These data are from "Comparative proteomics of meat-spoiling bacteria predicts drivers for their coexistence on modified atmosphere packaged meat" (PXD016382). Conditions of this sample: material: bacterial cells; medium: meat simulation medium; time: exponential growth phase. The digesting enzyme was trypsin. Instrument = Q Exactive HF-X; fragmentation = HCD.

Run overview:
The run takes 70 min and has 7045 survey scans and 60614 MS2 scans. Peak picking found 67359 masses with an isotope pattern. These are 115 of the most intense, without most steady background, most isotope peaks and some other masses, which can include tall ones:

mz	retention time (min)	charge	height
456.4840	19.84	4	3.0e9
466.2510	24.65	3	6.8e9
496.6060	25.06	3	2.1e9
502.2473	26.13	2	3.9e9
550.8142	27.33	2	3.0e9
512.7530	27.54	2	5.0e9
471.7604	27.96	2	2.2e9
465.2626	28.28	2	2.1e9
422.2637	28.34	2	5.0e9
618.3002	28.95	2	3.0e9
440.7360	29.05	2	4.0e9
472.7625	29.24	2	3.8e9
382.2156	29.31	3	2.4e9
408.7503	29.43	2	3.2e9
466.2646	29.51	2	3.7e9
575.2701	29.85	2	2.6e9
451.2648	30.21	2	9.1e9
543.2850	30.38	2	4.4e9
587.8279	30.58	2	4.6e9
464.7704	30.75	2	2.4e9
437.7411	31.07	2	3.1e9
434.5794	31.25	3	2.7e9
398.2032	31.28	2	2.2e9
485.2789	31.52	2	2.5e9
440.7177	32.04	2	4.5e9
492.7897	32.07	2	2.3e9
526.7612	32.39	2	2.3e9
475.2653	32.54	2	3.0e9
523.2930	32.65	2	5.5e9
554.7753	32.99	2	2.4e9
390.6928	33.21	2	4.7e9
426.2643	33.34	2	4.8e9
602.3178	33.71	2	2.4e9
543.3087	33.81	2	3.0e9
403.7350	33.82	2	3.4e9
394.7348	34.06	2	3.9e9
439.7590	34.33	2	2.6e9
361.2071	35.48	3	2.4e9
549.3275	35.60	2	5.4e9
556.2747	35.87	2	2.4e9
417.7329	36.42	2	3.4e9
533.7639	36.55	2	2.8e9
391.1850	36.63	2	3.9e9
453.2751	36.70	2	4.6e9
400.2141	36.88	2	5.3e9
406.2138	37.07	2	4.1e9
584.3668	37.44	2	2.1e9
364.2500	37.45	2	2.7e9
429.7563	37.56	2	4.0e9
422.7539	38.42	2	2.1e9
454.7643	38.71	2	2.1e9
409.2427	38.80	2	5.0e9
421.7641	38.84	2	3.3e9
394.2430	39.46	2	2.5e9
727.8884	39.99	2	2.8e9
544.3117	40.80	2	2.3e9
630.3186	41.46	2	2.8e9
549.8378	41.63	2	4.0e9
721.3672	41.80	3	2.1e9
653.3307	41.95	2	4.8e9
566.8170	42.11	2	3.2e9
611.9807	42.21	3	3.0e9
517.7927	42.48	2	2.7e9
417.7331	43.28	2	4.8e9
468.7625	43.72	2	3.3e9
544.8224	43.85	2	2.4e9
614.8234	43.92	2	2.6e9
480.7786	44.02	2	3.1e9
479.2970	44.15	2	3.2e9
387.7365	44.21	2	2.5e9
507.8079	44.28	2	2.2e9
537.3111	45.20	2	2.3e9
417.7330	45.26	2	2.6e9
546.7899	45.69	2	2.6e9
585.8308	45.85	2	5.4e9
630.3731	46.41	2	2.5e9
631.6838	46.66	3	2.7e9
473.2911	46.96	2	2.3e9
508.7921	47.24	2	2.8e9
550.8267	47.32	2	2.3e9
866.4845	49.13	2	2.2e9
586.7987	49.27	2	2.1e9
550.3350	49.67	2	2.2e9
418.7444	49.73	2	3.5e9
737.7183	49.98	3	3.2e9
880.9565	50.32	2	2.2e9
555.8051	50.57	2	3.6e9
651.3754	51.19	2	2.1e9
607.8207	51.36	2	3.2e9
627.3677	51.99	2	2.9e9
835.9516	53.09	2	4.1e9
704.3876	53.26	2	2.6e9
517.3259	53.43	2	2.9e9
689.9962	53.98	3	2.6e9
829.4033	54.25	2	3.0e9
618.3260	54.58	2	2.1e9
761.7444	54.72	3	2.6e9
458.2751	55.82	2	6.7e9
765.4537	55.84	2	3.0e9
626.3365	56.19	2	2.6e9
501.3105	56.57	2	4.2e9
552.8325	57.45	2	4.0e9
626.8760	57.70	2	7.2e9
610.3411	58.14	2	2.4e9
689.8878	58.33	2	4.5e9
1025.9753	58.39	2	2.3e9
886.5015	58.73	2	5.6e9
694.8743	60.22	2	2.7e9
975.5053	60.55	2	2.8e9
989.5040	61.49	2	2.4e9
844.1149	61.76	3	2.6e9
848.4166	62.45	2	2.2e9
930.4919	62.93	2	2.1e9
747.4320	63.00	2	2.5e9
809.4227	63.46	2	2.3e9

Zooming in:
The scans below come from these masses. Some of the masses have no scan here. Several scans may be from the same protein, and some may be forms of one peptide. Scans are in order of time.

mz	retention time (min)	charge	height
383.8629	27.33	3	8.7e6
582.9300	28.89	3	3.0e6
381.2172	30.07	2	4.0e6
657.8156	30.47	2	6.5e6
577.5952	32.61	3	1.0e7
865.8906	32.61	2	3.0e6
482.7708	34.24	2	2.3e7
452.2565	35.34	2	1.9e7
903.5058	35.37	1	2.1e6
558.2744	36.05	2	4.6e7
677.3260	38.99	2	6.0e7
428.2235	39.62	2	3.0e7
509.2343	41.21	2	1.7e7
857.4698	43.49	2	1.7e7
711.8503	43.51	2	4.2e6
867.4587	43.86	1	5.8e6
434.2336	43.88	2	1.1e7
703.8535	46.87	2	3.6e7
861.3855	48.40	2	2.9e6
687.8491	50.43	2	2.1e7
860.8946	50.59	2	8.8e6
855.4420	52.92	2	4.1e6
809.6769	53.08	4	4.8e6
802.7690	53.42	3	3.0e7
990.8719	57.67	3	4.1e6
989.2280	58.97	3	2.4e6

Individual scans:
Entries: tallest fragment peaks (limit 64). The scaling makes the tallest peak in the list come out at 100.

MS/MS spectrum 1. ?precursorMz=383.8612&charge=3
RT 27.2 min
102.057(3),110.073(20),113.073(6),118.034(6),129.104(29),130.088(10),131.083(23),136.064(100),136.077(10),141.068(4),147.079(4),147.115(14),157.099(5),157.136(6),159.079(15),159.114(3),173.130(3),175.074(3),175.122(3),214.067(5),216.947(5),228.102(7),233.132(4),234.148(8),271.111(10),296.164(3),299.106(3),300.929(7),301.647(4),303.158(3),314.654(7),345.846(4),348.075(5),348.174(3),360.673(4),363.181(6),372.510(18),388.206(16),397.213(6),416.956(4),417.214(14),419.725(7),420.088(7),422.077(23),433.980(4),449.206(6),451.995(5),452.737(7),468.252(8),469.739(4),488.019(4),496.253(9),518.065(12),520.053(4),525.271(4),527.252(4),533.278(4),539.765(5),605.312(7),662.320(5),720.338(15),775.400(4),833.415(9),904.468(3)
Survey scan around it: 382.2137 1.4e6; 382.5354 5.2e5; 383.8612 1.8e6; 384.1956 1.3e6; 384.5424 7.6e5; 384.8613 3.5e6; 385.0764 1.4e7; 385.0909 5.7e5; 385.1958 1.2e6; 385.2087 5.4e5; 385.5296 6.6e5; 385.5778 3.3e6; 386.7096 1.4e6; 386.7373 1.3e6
Peak assignments: 147.115 y1 +K; 533.278 y4 +DRD; 662.320 y5 +E; 775.400 y6 +L; 388.206 y6++; 469.739 y7++ +Y; 345.846 y8+++ +P; 129.104 y1-H2O; 130.088 y1-NH3; 102.057 Imm-E; 136.077 Imm-Y
Likeliest peptide: NPYLEDRDK
P(correct): 0.90

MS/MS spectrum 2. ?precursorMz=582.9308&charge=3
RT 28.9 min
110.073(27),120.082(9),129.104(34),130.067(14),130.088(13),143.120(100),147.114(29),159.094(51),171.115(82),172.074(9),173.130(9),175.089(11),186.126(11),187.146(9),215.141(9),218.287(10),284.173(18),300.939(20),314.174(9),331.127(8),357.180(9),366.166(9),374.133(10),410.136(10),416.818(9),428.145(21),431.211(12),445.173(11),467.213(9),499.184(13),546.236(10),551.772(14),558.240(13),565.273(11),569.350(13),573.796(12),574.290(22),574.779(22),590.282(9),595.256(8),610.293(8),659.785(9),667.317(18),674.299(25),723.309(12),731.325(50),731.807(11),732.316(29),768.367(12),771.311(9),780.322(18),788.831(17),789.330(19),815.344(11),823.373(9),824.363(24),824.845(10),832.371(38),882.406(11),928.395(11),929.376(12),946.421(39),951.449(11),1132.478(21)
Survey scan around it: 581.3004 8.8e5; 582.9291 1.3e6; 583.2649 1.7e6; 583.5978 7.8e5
Peak assignments: 147.114 y1 +K; 284.173 y2 +H; 431.211 y3 +M(ox); 546.236 y4 +D; 674.299 y6 +GA; 731.325 y7 +G; 366.166 y7++; 832.371 y8 +T; 946.421 y9 +N; 1132.478 y10 +W; 659.785 y12++ +DA; 731.807 y14++ +GS; 788.831 y15++ +N; 824.363 y16++ +A; 171.115 b2 +VA; 129.104 y1-H2O; 130.088 y1-NH3; 768.367 y8-CH4SO; 815.344 y8-NH3; 928.395 y9-H2O; 929.376 y9-NH3; 558.240 y10-NH3++; 723.309 y14-NH3++; 780.322 y15-NH3++; 143.120 a2; 172.074 int. NG; 331.127 int. GSDA; 374.133 int. NGSD; 110.073 Imm-H; 159.094 Imm-W; 789.330 y15++ iso1
Likeliest peptide: VANGSDAWNTGGADM(ox)HK
P(correct): 0.99

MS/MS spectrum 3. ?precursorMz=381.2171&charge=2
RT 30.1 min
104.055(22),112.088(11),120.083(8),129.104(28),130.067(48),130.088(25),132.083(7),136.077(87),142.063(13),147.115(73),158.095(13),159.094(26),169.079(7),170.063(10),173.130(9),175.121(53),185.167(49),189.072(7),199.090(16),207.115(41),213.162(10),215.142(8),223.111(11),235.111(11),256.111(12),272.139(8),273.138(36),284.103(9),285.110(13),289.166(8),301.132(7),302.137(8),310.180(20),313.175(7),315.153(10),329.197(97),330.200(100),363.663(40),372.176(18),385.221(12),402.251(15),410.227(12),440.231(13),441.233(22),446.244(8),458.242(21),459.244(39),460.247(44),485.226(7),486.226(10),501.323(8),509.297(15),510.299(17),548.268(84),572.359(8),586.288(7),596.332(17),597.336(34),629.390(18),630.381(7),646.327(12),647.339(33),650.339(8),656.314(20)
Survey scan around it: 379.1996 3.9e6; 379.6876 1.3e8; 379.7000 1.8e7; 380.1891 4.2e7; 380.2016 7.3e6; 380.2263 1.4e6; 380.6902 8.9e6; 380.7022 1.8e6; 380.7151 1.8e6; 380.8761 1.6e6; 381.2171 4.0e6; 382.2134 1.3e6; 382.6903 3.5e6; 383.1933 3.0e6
Peak assignments: -
Likeliest peptide: unassigned

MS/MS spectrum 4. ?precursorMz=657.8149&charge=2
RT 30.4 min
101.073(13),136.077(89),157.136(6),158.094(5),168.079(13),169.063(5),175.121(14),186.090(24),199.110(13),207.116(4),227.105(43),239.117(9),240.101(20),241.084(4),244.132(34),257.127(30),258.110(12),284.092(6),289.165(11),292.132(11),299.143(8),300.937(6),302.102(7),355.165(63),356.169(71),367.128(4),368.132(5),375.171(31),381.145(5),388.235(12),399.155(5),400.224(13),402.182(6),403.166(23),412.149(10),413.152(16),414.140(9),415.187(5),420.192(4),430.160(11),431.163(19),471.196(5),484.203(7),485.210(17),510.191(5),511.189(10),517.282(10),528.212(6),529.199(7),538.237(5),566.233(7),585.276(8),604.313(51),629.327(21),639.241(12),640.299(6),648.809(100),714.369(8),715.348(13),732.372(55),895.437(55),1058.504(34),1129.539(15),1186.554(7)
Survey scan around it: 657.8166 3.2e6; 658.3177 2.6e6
Peak assignments: 175.121 y1 +R; 289.165 y2 +N; 388.235 y3 +V; 517.282 y4 +E; 604.313 y5 +S; 732.372 y6 +Q; 895.437 y7 +Y; 1058.504 y8 +Y; 1129.539 y9 +A; 1186.554 y10 +G; 186.090 b2 +QG; 257.127 b3 +A; 420.192 b4 +Y; 715.348 y6-NH3; 585.276 y10-NH3++; 168.079 b2-H2O; 169.063 b2-NH3; 239.117 b3-H2O; 240.101 b3-NH3; 402.182 b4-H2O; 403.166 b4-NH3; 566.233 b5-NH3; 101.073 a1; 158.094 a2; 648.809 p-H2O++; 292.132 int. YQ; 136.077 Imm-Y
Likeliest peptide: QGAYYQSEVNR
P(correct): 0.99

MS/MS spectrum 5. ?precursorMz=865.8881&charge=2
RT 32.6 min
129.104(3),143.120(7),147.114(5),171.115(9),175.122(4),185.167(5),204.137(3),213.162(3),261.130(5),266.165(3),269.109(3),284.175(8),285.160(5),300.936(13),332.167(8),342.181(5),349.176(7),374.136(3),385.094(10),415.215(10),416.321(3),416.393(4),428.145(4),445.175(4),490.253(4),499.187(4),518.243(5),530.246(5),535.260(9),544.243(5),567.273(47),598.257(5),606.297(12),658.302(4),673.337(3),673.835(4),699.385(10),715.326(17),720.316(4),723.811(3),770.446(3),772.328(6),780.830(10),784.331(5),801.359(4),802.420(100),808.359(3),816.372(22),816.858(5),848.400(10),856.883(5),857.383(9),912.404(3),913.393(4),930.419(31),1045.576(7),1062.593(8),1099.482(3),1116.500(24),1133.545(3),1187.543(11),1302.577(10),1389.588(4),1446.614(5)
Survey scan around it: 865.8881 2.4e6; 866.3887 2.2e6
Against scan 2, this peptide measures about 16.01 Da lighter. The peaks in common include that scan's b2, y1 and y2. Shifted by that mass, divided by the ion's charge: scan 2's y6 to 658.302, y7 to 715.326, y8 to 816.372, y9 to 930.419, y14++ to 723.811.
Peak assignments: 147.114 y1 +K; 284.175 y2 +H; 415.215 y3 +M; 530.246 y4 +D; 658.302 y6 +GA; 715.326 y7 +G; 816.372 y8 +T; 930.419 y9 +N; 1116.500 y10 +W; 1187.543 y11 +A; 1302.577 y12 +D; 1389.588 y13 +S; 1446.614 y14 +G; 723.811 y14++; 780.830 y15++ +N; 171.115 b2 +VA; 285.160 b3 +N; 342.181 b4 +G; 544.243 b6 +SD; 801.359 b8 +AW; 129.104 y1-H2O; 266.165 y2-H2O; 912.404 y9-H2O; 913.393 y9-NH3; 1099.482 y10-NH3; 772.328 y15-NH3++; 598.257 b7-NH3; 784.331 b8-NH3; 143.120 a2; 856.883 p-H2O++; 857.383 p-NH3++; 269.109 int. MH; 374.136 int. NGSD
Likeliest peptide: VANGSDAWNTGGADMHK
P(correct): 0.90

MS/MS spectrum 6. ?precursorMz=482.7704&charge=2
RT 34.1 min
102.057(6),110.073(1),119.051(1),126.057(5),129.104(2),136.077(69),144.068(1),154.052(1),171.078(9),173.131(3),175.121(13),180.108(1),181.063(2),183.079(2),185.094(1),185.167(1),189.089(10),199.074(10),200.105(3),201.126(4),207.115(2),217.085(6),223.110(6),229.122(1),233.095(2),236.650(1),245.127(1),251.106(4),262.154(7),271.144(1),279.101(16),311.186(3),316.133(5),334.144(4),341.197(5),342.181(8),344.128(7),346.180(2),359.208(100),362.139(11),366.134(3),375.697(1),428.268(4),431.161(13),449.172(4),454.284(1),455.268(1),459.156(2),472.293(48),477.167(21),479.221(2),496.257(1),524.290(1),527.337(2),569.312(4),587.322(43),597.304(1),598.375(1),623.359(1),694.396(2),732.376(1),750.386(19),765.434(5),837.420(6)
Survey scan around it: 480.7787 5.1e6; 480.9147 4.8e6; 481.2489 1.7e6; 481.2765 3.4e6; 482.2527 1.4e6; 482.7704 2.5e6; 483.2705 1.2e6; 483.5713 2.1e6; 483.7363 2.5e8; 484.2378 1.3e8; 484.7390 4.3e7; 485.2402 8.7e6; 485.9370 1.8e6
Peak assignments: 175.121 y1 +R; 524.290 y4 +TFT; 623.359 y5 +V; 694.396 y6 +A; 765.434 y7 +A; 200.105 b2 +AQ; 271.144 b3 +A; 342.181 b4 +A; 183.079 b2-NH3
Likeliest peptide: AQAAVTFTR
P(correct): 0.90
Looks chimeric with: ESYDLPSR, charge 2, m/z 483.74; its peaks: 217.085 b2; 262.154 y2; 359.208 y3; 472.293 y4; 587.322 y5; 750.386 y6; 837.420 y7

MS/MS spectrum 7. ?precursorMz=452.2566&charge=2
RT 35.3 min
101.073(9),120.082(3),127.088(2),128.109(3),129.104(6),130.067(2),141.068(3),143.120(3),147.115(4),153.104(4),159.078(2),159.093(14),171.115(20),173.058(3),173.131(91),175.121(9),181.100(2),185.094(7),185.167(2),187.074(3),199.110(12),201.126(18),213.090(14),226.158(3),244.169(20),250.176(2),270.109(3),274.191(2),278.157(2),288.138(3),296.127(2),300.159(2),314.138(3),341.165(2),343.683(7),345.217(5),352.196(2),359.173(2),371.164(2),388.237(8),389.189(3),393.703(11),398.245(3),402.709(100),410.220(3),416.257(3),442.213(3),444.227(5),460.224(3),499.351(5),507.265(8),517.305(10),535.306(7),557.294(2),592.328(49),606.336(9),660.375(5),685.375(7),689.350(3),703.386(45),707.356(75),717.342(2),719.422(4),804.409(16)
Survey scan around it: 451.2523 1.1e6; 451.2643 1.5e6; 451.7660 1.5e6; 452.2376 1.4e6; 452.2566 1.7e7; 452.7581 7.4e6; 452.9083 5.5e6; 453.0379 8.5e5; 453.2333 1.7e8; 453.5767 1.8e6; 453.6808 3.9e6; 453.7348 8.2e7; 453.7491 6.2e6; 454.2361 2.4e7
Peak assignments: 147.115 y1 +K; 244.169 y2 +P; 345.217 y3 +T; 416.257 y4 +A; 517.305 y5 +T; 703.386 y6 +W; 352.196 y6++; 201.126 b2 +TV; 129.104 y1-H2O; 226.158 y2-H2O; 398.245 y4-H2O; 685.375 y6-H2O; 343.683 y6-NH3++; 173.131 a2; 341.165 int. WTA-H2O; 359.173 int. WTA; 460.224 int. WTAT; 159.093 Imm-W
Likeliest peptide: TVWTATPK
P(correct): 0.99
Looks chimeric with: TPDGFNVR, charge 2, m/z 453.23; its peaks: 175.121 y1; 199.110 b2; 274.191 y2; 314.138 b3; 388.237 y3; 535.306 y4; 592.328 y5; 707.356 y6; 804.409 y7

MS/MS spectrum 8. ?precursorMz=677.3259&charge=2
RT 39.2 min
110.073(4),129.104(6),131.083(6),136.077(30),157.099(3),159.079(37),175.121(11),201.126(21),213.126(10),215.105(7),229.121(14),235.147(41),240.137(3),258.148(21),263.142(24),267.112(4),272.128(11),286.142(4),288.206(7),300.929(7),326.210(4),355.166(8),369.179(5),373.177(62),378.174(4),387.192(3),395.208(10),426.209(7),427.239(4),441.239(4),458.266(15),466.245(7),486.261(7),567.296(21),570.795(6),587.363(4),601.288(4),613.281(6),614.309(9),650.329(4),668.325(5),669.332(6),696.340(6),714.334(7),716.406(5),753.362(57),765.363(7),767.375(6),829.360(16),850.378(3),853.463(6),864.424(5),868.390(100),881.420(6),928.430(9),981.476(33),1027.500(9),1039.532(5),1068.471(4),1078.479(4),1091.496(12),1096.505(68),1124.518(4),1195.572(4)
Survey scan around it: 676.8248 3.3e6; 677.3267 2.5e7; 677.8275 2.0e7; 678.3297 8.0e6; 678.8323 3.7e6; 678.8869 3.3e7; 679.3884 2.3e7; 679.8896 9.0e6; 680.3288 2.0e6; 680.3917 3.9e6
Peak assignments: 175.121 y1 +R; 395.208 y3 +GY; 466.245 y4 +A; 567.296 y5 +T; 696.340 y6 +E; 753.362 y7 +G; 868.390 y8 +D; 981.476 y9 +I; 1096.505 y10 +D; 1195.572 y11 +V; 159.079 b2 +TG; 258.148 b3 +V; 373.177 b4 +D; 486.261 b5 +I; 601.288 b6 +D; 850.378 y8-H2O; 240.137 b3-H2O; 355.166 b4-H2O; 131.083 a2; 458.266 a5; 668.325 p-H2O++; 129.104 int. GV-CO; 157.099 int. GV; 201.126 int. DI-CO; 215.105 int. VD; 229.121 int. DI; 272.128 int. GVD; 286.142 int. IDG; 136.077 Imm-Y
Likeliest peptide: TGVDIDGETAGYR
P(correct): 0.99

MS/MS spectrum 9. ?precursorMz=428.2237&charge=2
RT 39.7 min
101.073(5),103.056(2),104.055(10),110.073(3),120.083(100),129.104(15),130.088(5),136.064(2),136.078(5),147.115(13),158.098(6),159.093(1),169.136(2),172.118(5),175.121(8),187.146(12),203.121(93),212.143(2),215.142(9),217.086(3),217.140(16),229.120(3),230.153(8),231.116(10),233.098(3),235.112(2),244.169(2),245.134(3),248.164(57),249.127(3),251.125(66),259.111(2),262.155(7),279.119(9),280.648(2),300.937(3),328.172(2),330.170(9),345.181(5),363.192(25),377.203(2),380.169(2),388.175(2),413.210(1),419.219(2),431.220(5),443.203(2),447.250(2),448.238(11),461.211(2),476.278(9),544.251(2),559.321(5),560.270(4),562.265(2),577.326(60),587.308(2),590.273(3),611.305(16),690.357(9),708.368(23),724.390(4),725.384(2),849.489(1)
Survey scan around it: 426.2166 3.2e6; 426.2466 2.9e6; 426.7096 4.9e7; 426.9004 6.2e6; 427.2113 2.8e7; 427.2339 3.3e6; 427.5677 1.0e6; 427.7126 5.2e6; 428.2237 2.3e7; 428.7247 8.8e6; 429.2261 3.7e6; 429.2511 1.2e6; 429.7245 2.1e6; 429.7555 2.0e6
Peak assignments: 147.115 y1 +K; 248.164 y2 +T; 363.192 y3 +D; 476.278 y4 +I; 577.326 y5 +T; 708.368 y6 +M; 279.119 b2 +FM; 380.169 b3 +T; 129.104 y1-H2O; 130.088 y1-NH3; 230.153 y2-H2O; 345.181 y3-H2O; 559.321 y5-H2O; 690.357 y6-H2O; 590.273 b5-H2O; 251.125 a2; 419.219 p-H2O++; 187.146 int. TI-CO; 215.142 int. TI; 217.086 int. DT; 229.120 int. ID; 233.098 int. MT; 330.170 int. TID; 431.220 int. TIDT; 461.211 int. MTID; 104.055 Imm-M; 120.083 Imm-F
Likeliest peptide: FMTIDTK
P(correct): 0.99

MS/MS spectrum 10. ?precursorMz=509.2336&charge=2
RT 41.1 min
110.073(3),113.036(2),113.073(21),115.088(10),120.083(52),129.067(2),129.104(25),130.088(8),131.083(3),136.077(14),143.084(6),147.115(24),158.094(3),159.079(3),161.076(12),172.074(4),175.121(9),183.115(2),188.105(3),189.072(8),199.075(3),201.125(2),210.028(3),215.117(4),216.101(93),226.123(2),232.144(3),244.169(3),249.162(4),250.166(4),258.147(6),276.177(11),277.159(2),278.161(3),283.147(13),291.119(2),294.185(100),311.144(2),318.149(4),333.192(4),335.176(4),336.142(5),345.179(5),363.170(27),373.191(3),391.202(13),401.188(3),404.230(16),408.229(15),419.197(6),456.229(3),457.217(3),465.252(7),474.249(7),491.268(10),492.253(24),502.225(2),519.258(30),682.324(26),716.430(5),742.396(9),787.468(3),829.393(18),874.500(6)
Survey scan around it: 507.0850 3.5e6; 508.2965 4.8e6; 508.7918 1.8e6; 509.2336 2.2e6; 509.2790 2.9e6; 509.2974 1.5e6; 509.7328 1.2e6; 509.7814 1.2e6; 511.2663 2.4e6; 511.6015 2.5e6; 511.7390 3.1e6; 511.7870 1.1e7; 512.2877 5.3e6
Peak assignments: 175.121 y1 +R; 232.144 y2 +G; 333.192 y3 +T; 404.230 y4 +A; 519.258 y5 +D; 682.324 y6 +Y; 829.393 y7 +F; 189.072 b2 +GM; 336.142 b3 +F; 158.094 y1-NH3; 215.117 y2-NH3; 161.076 a2; 120.083 Imm-F; 136.077 Imm-Y
Likeliest peptide: GMFYDATGR
P(correct): 0.99

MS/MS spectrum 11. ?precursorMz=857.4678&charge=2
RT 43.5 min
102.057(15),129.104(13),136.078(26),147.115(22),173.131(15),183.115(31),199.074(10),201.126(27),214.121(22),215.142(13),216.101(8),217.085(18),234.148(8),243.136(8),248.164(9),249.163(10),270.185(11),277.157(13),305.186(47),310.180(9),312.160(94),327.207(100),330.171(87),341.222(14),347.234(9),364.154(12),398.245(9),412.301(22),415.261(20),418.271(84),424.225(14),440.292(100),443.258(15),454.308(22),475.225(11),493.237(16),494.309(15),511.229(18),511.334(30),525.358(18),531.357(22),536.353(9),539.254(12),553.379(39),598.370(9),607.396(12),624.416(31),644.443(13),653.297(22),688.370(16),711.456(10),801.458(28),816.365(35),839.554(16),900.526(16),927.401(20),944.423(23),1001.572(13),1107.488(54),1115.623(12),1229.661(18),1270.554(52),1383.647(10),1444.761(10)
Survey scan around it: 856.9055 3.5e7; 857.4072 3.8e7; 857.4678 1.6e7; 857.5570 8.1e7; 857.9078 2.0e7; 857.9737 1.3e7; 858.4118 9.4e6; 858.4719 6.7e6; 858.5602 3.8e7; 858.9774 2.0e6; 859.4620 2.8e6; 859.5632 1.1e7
Peak assignments: 147.115 y1 +K; 688.370 y6; 801.458 y7 +L; 900.526 y8 +V; 1001.572 y9 +T; 1115.623 y10 +N; 1229.661 y11 +N; 1444.761 y13 +SQ; 270.185 b3 +GVI; 129.104 a2
Likeliest peptide: GVISQNNTVLNDQAIK
P(correct): 0.90
Looks chimeric with: ISEIYYQYNDNYK, charge 2, m/z 856.91; its peaks: 201.126 b2; 310.180 y2; 330.171 b3; 424.225 y3; 443.258 b4; 539.254 y4; 653.297 y5; 816.365 y6; 944.423 y7; 1107.488 y8; 1270.554 y9; 1383.647 y10

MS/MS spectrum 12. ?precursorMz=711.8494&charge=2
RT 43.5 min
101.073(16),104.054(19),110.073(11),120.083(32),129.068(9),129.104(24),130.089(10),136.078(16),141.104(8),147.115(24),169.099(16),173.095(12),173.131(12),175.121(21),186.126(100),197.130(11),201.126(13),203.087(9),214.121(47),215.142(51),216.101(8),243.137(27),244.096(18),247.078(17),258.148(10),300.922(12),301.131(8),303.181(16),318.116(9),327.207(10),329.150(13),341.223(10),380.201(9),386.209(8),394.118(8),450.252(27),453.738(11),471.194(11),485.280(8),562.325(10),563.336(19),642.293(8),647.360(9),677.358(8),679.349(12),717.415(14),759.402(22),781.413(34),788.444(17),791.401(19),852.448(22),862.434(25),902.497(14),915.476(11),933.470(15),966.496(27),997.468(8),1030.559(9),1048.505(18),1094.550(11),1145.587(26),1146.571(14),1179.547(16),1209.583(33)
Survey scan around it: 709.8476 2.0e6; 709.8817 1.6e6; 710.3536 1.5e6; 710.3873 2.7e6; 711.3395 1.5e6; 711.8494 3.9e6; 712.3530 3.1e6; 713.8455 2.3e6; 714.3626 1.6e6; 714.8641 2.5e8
Peak assignments: 175.121 y1 +R; 303.181 y2 +Q; 450.252 y3 +F; 563.336 y4 +I; 781.413 y6 +AM(ox); 852.448 y7 +A; 966.496 y8 +N; 1094.550 y9 +Q; 1209.583 y10 +D; 214.121 b2 +NV; 329.150 b3 +D; 642.293 b6 +QNA; 717.415 y6-CH4SO; 902.497 y8-CH4SO; 1030.559 y9-CH4SO; 1145.587 y10-CH4SO; 186.126 a2; 101.073 Imm-Q; 104.054 Imm-M; 120.083 Imm-F
Likeliest peptide: NVDQNAAM(ox)IFQR
P(correct): 0.90

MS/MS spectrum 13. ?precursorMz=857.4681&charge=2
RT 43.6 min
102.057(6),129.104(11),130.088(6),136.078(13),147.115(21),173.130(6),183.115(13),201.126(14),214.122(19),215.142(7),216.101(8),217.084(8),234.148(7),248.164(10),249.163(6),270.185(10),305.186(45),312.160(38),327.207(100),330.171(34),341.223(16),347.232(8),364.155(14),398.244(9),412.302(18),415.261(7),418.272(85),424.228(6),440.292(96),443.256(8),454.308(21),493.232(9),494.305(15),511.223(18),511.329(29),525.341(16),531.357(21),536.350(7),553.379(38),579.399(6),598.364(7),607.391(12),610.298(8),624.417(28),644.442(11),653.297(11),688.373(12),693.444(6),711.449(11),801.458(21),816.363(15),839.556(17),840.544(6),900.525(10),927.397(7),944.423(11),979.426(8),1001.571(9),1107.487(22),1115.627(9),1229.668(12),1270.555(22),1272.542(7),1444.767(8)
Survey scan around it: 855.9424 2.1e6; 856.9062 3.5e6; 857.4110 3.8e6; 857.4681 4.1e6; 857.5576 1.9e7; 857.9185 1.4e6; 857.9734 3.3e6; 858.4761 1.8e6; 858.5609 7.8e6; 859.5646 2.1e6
Same precursor as scan 11 and at about the same time. Shared peaks include scan 11's y1, y6, y7, y8, y9, y10, y11 and y13.
Peak assignments: 147.115 y1 +K; 688.373 y6; 801.458 y7 +L; 900.525 y8 +V; 1001.571 y9 +T; 1115.627 y10 +N; 1229.668 y11 +N; 1444.767 y13 +SQ; 270.185 b3 +GVI; 130.088 y1-NH3; 129.104 a2
Likeliest peptide: GVISQNNTVLNDQAIK
P(correct): 0.90
Looks chimeric with: ISEIYYQYNDNYK, charge 2, m/z 856.91; its peaks: 201.126 b2; 330.171 b3; 424.228 y3; 443.256 b4; 653.297 y5; 816.363 y6; 944.423 y7; 1107.487 y8; 1270.555 y9

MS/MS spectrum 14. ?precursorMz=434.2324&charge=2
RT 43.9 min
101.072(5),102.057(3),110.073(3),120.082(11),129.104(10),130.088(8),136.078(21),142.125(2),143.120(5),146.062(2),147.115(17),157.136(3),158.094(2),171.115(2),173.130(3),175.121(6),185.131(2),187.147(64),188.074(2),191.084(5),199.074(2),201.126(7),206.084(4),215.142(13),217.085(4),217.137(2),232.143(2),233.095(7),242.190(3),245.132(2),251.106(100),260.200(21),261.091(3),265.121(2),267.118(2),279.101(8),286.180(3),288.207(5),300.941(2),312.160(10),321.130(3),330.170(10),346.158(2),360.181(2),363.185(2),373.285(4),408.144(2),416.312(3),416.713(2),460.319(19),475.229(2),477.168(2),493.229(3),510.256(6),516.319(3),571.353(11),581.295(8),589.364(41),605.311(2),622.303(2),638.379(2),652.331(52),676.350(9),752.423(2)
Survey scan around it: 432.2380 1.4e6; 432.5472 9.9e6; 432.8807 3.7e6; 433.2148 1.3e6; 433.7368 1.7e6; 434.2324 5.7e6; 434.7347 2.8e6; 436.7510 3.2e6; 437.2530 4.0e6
Peak assignments: 147.115 y1 +K; 260.200 y2 +L; 373.285 y3 +I; 460.319 y4 +S; 589.364 y5 +E; 752.423 y6 +Y; 279.101 b2 +DY; 408.144 b3 +E; 129.104 y1-H2O; 130.088 y1-NH3; 242.190 y2-H2O; 571.353 y5-H2O; 286.180 y5-H2O++; 261.091 b2-H2O; 477.168 b4-H2O; 251.106 a2; 173.130 int. SI-CO; 199.074 int. ES-H2O; 201.126 int. SI; 217.085 int. ES; 312.160 int. ESI-H2O; 330.170 int. ESI; 102.057 Imm-E; 136.078 Imm-Y
Likeliest peptide: DYESILK
P(correct): 0.99

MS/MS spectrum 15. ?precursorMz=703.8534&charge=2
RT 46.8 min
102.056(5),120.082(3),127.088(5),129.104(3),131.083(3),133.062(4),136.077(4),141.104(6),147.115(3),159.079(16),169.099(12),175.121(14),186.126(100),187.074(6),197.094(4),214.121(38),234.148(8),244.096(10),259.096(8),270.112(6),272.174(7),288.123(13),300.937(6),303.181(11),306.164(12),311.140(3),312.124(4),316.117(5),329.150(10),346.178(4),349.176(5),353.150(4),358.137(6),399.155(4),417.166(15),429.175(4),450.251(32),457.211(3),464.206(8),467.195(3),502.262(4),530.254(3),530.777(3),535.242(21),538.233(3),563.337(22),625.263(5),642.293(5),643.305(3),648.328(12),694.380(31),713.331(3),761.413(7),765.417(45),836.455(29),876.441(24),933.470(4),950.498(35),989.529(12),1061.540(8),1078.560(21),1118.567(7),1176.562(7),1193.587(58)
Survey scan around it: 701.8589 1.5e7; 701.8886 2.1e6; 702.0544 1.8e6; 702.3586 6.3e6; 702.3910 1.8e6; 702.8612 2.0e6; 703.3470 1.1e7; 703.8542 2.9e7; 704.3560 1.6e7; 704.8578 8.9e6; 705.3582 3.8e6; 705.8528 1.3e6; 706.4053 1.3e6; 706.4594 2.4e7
Against scan 12, this peptide measures about 15.99 Da lighter. Shared peaks include scan 12's b2, b3, b6, y1, y2, y3 and y4. Moved by the same mass: that scan's y6 to 765.417, y7 to 836.455, y8 to 950.498, y9 to 1078.560, y10 to 1193.587.
Peak assignments: 175.121 y1 +R; 303.181 y2 +Q; 450.251 y3 +F; 563.337 y4 +I; 694.380 y5 +M; 765.417 y6 +A; 836.455 y7 +A; 950.498 y8 +N; 1078.560 y9 +Q; 1193.587 y10 +D; 214.121 b2 +NV; 329.150 b3 +D; 457.211 b4 +Q; 642.293 b6 +NA; 713.331 b7 +A; 933.470 y8-NH3; 1061.540 y9-NH3; 1176.562 y10-NH3; 197.094 b2-NH3; 311.140 b3-H2O; 312.124 b3-NH3; 625.263 b6-NH3; 186.126 a2; 244.096 int. DQ; 358.137 int. DQN; 429.175 int. DQNA; 120.082 Imm-F
Likeliest peptide: NVDQNAAMIFQR
P(correct): 0.99
Looks chimeric with: TGEEIDLIADDSK, charge 2, m/z 703.35; its peaks: 147.115 y1; 159.079 b2; 234.148 y2; 288.123 b3; 349.176 y3; 417.166 b4; 464.206 y4; 530.254 b5; 535.242 y5; 648.328 y6; 761.413 y7; 876.441 y8; 989.529 y9; 1118.567 y10

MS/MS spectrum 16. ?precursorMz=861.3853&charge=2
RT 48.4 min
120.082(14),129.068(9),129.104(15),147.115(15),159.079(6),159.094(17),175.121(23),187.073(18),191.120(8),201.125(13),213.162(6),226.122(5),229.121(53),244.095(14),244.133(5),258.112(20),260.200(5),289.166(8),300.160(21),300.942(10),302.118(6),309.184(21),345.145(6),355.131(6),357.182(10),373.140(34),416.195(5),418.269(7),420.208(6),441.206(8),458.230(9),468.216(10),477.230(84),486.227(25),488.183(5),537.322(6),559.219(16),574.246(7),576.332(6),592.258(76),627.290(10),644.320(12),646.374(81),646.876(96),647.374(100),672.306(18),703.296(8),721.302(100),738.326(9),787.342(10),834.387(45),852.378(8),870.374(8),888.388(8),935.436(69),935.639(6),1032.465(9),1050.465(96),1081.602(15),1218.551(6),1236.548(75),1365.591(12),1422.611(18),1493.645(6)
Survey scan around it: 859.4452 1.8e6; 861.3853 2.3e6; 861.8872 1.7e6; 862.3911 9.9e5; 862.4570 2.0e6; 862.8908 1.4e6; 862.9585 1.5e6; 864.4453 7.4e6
Peak assignments: 175.121 y1 +R; 289.166 y2 +N; 420.208 y3 +M; 477.230 y4 +G; 592.258 y5 +N(deam); 721.302 y6 +E; 834.387 y7 +I; 935.436 y8 +T; 1050.465 y9 +D; 1236.548 y10 +W; 1365.591 y11 +E; 1422.611 y12 +G; 1493.645 y13 +A; 229.121 b2 +LD; 300.160 b3 +A; 357.182 b4 +G; 486.227 b5 +E; 672.306 b6 +W; 787.342 b7 +D; 888.388 b8 +T; 703.296 y6-H2O; 738.326 y13-H2O++; 870.374 b8-H2O; 201.125 a2; 458.230 a5; 852.378 p-H2O++; 129.068 int. AG; 159.079 int. DA-CO; 187.073 int. DA; 244.095 int. DAG; 258.112 int. AGE; 302.118 int. WD; 373.140 int. DAGE; 488.183 int. GEWD; 159.094 Imm-W
Likeliest peptide: LDAGEWDTIEN(deam)GMNR
P(correct): 0.99

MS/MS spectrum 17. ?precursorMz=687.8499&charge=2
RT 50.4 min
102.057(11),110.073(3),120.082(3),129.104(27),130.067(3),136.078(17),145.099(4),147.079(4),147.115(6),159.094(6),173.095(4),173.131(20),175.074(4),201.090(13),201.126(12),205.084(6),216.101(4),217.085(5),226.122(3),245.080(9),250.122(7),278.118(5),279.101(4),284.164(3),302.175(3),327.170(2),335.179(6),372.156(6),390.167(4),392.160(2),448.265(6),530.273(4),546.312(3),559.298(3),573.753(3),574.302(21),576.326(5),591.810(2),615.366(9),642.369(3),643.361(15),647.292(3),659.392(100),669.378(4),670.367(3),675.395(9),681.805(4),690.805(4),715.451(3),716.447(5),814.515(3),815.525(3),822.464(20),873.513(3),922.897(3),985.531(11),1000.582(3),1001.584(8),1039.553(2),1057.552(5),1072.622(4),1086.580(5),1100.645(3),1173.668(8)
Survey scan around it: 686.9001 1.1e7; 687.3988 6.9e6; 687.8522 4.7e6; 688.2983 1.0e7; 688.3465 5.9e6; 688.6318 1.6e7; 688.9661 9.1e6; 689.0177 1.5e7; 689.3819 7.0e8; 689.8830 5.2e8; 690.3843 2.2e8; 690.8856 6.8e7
Peak assignments: 147.115 y1 +K; 335.179 y3 +GM; 448.265 y4 +L; 576.326 y5 +Q; 675.395 y6 +V; 822.464 y7 +F; 985.531 y8 +Y; 1086.580 y9 +T; 175.074 b2 +SS; 390.167 b4 +NT; 129.104 y1-H2O; 559.298 y5-NH3; 591.810 y10-H2O++; 372.156 b4-H2O; 147.079 a2; 120.082 Imm-F; 136.078 Imm-Y
Likeliest peptide: SSNTYFVQLGMK
P(correct): 0.99

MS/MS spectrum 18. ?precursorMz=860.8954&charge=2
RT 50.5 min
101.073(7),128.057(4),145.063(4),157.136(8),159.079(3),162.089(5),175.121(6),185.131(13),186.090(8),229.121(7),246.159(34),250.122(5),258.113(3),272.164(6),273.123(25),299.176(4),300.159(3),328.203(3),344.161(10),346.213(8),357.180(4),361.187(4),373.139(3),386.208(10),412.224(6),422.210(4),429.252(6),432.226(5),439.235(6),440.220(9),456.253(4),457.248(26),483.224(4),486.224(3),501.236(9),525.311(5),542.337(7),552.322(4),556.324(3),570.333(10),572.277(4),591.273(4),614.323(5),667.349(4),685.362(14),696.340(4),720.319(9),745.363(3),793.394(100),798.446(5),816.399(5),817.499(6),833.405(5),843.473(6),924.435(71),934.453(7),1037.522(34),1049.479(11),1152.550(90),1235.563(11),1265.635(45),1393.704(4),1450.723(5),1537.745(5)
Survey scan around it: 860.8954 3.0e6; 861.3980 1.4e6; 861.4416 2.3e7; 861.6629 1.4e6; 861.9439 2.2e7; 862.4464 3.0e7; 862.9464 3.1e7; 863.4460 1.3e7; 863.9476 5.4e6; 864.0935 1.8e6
Compared with scan 16, the neutral mass is about 0.98 Da lighter. Shared peaks include that scan's b2, b3, b4, b5 and y1. Shifted by that mass: that scan's y5 to 591.273, y6 to 720.319, y7 to 833.405, y8 to 934.453, y9 to 1049.479.
Peak assignments: 175.121 y1 +R; 591.273 y5; 720.319 y6 +E; 833.405 y7 +I; 934.453 y8 +T; 1049.479 y9 +D; 1235.563 y10 +W; 229.121 b2 +LD; 300.159 b3 +A; 357.180 b4 +G; 486.224 b5 +E; 272.164 a3
Likeliest peptide: LDAGEWDTIENGMNR
P(correct): 0.90
Looks chimeric with: LASGQIDIMPTYADAR, charge 2, m/z 861.44; its peaks: 185.131 b2; 246.159 y2; 361.187 y3; 432.226 y4; 457.248 b5; 570.333 b6; 685.362 b7; 696.340 y6; 793.394 y7; 798.446 b8; 924.435 y8; 1037.522 y9; 1152.550 y10; 1265.635 y11; 1450.723 y13; 1537.745 y14

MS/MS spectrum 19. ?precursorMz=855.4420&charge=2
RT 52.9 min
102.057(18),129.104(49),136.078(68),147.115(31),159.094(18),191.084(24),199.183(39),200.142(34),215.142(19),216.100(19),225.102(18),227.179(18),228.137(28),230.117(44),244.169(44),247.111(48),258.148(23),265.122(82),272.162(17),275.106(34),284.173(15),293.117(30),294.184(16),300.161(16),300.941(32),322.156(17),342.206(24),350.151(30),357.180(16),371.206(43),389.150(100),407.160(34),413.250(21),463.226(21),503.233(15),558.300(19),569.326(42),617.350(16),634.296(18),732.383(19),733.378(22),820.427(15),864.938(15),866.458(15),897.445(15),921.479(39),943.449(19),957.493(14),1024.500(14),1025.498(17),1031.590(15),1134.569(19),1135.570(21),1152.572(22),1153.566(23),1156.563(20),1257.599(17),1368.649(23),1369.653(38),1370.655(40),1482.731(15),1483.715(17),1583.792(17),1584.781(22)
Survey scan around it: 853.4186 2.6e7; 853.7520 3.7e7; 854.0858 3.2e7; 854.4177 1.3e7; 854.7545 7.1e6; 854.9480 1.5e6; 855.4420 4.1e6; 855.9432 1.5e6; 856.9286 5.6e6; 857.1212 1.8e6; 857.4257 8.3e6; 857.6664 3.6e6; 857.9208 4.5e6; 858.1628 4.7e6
Peak assignments: 230.117 y2 +PN; 820.427 y7; 1134.569 y9 +WQ; 1368.649 y11 +AY; 1483.715 y12 +D; 227.179 b2 +II; 342.206 b3 +D; 413.250 b4 +A; 1152.572 b9; 558.300 b5-H2O; 1135.570 b9-NH3; 732.383 b12-NH3++; 199.183 a2; 102.057 Imm-E; 136.078 Imm-Y; 159.094 Imm-W; 1153.566 b9 iso1
Likeliest peptide: IIDAYWQYVEAKPN
P(correct): 0.65

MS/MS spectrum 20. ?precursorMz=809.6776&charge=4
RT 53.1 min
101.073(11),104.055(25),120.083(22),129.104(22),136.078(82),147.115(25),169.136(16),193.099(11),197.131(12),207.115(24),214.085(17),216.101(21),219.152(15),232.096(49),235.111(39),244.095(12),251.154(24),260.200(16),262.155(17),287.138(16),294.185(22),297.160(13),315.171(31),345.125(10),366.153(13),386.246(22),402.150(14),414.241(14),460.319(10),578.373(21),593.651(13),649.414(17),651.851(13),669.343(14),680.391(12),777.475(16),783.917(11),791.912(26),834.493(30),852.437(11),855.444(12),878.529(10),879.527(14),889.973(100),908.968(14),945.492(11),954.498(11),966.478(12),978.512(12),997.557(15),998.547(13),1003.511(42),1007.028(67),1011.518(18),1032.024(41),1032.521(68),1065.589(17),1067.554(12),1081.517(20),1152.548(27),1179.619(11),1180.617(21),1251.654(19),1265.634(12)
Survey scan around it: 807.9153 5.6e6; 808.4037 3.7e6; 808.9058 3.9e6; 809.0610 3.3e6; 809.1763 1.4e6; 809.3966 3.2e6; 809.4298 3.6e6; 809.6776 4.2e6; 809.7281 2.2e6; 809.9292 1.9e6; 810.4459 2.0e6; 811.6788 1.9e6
Peak assignments: 147.115 y1 +K; 260.200 y2 +L; 460.319 y4 +SI; 791.912 y14++; 889.973 y16++ +PV; 593.651 y16+++; 954.498 y17++ +E; 1011.518 y18++ +N; 251.154 b2 +LH; 578.373 b5 +TLL; 649.414 b6 +A; 777.475 b7 +Q; 834.493 b8 +G; 997.557 b9 +Y; 129.104 y1-H2O; 945.492 y17-H2O++; 101.073 Imm-Q; 136.078 Imm-Y
Likeliest peptide: LHTLLAQGYSQNEPVGNSSLEKDYESILK via the M+2 peak
P(correct): 0.90

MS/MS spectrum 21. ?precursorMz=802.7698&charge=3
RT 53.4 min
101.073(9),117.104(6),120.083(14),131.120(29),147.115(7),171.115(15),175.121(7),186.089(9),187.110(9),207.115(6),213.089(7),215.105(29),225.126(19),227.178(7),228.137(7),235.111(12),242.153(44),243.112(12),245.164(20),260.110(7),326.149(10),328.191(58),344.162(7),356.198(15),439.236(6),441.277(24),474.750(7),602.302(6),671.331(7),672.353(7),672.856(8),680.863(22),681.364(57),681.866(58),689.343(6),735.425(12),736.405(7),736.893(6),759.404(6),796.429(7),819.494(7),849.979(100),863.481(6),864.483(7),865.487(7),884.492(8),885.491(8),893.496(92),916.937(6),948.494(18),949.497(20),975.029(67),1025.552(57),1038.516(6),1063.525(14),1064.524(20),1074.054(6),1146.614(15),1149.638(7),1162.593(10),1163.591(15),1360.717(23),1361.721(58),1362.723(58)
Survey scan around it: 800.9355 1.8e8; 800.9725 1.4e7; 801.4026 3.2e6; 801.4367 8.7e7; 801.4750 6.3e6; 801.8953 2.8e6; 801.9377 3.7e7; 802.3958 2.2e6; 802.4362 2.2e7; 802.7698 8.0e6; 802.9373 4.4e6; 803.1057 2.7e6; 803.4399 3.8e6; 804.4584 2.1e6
Peak assignments: 175.121 y1 +R; 735.425 y6; 849.979 y16++; 893.496 y17++ +S; 975.029 y18++ +Y; 1025.552 y19++ +T; 1146.614 y22++ +GGQ; 171.115 b2 +IG; 228.137 b3 +G; 356.198 b4 +Q; 884.492 y17-H2O++; 439.236 b5-H2O; 602.302 b6-H2O; 796.429 p-H2O+++; 242.153 int. ALG; 243.112 int. GGQ; 344.162 int. GGQT; 101.073 Imm-Q; 120.083 Imm-F
Likeliest peptide: IGGQTYSPGSALGLRPDAFQTLR via the M+1 peak
P(correct): 0.90

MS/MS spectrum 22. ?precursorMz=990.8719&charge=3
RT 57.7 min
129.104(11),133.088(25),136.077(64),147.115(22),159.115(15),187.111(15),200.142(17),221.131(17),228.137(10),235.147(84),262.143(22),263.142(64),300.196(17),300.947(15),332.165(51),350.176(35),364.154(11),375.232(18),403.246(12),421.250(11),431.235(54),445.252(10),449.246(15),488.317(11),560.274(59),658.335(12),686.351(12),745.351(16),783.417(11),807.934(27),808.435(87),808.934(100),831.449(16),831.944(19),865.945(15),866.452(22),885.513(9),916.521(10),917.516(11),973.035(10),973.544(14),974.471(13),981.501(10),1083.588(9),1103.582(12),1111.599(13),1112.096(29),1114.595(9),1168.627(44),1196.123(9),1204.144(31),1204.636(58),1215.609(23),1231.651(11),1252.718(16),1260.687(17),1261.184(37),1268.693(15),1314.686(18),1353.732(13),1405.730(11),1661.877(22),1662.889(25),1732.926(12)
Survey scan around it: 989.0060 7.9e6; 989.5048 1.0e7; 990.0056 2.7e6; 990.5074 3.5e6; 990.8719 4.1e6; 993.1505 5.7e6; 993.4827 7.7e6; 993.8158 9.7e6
Peak assignments: 147.115 y1 +K; 262.143 y2 +D; 560.274 y5 +PNS; 745.351 y7 +GQ; 974.471 y9 +TQ; 1215.609 y12 +GAL; 1314.686 y13 +V; 1661.877 y16 +PHI; 831.449 y16++; 1732.926 y17 +A; 973.035 y19++ +LV; 1111.599 y22++ +GGY; 1168.627 y23++ +N; 1204.144 y24++ +A; 1260.687 y25++ +I; 1353.732 y27++ +SV; 263.142 b2 +YV; 350.176 b3 +S; 449.246 b4 +V; 129.104 y1-H2O; 332.165 b3-H2O; 431.235 b4-H2O; 235.147 a2; 421.250 a4; 159.115 int. VS-CO; 187.111 int. VS; 228.137 int. VGA; 300.196 int. SVI; 136.077 Imm-Y; 831.944 y16++ iso1; 973.544 y19++ iso1; 1112.096 y22++ iso1; 1204.636 y24++ iso1; 1261.184 y25++ iso1; 1662.889 y16 iso1
Likeliest peptide: YVSVIANGGYLVAPHIVGALTQGQPNSDK via the M+2 peak
P(correct): 0.85
Could also be: YVSVIAN(deam)GGYLVAPHIVGALTQGQPNSDK via the M+1 peak, 0.10

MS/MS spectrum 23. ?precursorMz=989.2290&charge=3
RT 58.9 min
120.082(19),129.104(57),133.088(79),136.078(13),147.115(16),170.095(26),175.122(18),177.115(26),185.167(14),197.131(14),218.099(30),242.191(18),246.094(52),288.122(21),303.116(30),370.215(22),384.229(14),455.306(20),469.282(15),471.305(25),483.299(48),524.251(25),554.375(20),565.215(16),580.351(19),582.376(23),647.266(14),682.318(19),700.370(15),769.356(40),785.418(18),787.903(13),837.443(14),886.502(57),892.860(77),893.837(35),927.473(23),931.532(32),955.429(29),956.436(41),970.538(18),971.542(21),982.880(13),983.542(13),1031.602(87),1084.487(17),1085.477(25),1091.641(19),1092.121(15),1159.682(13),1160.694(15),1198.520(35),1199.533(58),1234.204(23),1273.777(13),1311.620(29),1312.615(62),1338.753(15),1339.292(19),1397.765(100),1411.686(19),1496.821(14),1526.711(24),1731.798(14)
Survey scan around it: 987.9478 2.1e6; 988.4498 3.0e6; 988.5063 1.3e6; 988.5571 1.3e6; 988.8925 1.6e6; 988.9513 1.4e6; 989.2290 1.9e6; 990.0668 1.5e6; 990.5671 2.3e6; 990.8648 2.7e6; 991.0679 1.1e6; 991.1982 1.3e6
Peak assignments: 147.115 y1 +K; 1031.602 y10; 580.351 y11++ +K; 288.122 b3 +TAD; 129.104 y1-H2O; 787.903 b16-NH3++; 120.082 Imm-F
Likeliest peptide: TADPLGNINHAIVMGSVIKPAVLATGFQK via the M+3 peak
P(correct): 0.55

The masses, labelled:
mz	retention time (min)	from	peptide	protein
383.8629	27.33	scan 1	NPYLEDRDK	Cell division protein FtsI [Peptidoglycan synthetase] (A0ABM9V368)
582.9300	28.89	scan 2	VANGSDAWNTGGADM(ox)HK	Cell division protein FtsI [Peptidoglycan synthetase] (A0ABM9V368)
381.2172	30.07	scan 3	unassigned	-
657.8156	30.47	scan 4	QGAYYQSEVNR	Cell division protein FtsI [Peptidoglycan synthetase] (A0ABM9V368)
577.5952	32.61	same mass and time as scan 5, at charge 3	VANGSDAWNTGGADMHK	Cell division protein FtsI [Peptidoglycan synthetase] (A0ABM9V368)
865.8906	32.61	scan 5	VANGSDAWNTGGADMHK	Cell division protein FtsI [Peptidoglycan synthetase] (A0ABM9V368)
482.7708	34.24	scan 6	AQAAVTFTR	Cell division protein FtsI [Peptidoglycan synthetase] (A0ABM9V368)
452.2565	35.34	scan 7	TVWTATPK	Cell division protein FtsI [Peptidoglycan synthetase] (A0ABM9V368)
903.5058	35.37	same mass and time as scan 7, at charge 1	TVWTATPK	Cell division protein FtsI [Peptidoglycan synthetase] (A0ABM9V368)
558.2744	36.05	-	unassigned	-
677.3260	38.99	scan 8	TGVDIDGETAGYR	Cell division protein FtsI [Peptidoglycan synthetase] (A0ABM9V368)
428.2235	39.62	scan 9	FMTIDTK	Cell division protein FtsI [Peptidoglycan synthetase] (A0ABM9V368)
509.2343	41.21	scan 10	GMFYDATGR	Cell division protein FtsI [Peptidoglycan synthetase] (A0ABM9V368)
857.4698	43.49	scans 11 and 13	GVISQNNTVLNDQAIK	Cell division protein FtsI [Peptidoglycan synthetase] (A0ABM9V368)
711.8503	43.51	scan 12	NVDQNAAM(ox)IFQR	Cell division protein FtsI [Peptidoglycan synthetase] (A0ABM9V368)
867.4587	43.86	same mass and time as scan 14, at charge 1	DYESILK	Cell division protein FtsI [Peptidoglycan synthetase] (A0ABM9V368)
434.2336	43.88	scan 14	DYESILK	Cell division protein FtsI [Peptidoglycan synthetase] (A0ABM9V368)
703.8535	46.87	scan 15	NVDQNAAMIFQR	Cell division protein FtsI [Peptidoglycan synthetase] (A0ABM9V368)
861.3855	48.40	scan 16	LDAGEWDTIEN(deam)GMNR	Cell division protein FtsI [Peptidoglycan synthetase] (A0ABM9V368)
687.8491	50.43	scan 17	SSNTYFVQLGMK	Cell division protein FtsI [Peptidoglycan synthetase] (A0ABM9V368)
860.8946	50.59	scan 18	LDAGEWDTIENGMNR	Cell division protein FtsI [Peptidoglycan synthetase] (A0ABM9V368)
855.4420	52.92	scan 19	IIDAYWQYVEAKPN (uncertain)	Cell division protein FtsI [Peptidoglycan synthetase] (A0ABM9V368), if the peptide is right
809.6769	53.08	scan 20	LHTLLAQGYSQNEPVGNSSLEKDYESILK via the M+2 peak	Cell division protein FtsI [Peptidoglycan synthetase] (A0ABM9V368)
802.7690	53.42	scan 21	IGGQTYSPGSALGLRPDAFQTLR via the M+1 peak	Cell division protein FtsI [Peptidoglycan synthetase] (A0ABM9V368)
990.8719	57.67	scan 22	YVSVIANGGYLVAPHIVGALTQGQPNSDK via the M+2 peak	Cell division protein FtsI [Peptidoglycan synthetase] (A0ABM9V368)
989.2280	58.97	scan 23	TADPLGNINHAIVMGSVIKPAVLATGFQK via the M+3 peak (uncertain)	Cell division protein FtsI [Peptidoglycan synthetase] (A0ABM9V368), if the peptide is right

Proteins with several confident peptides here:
- Scans 1, 2, 4, 5, 6, 7, 8, 9, 10, 11, 12, 13, 14, 15, 16, 17, 18, 20, 21 and 22: 16 peptides of Cell division protein FtsI [Peptidoglycan synthetase] (C122C_0845, A0ABM9V368). These scans cover residues 10-18, 55-65, 78-86, 93-101, 120-126, 183-194, 264-292, 408-423, 452-486, 498-510, 540-568, 571-578 and 585-616 of its 690 residues. Scans 19 and 23 may belong here too.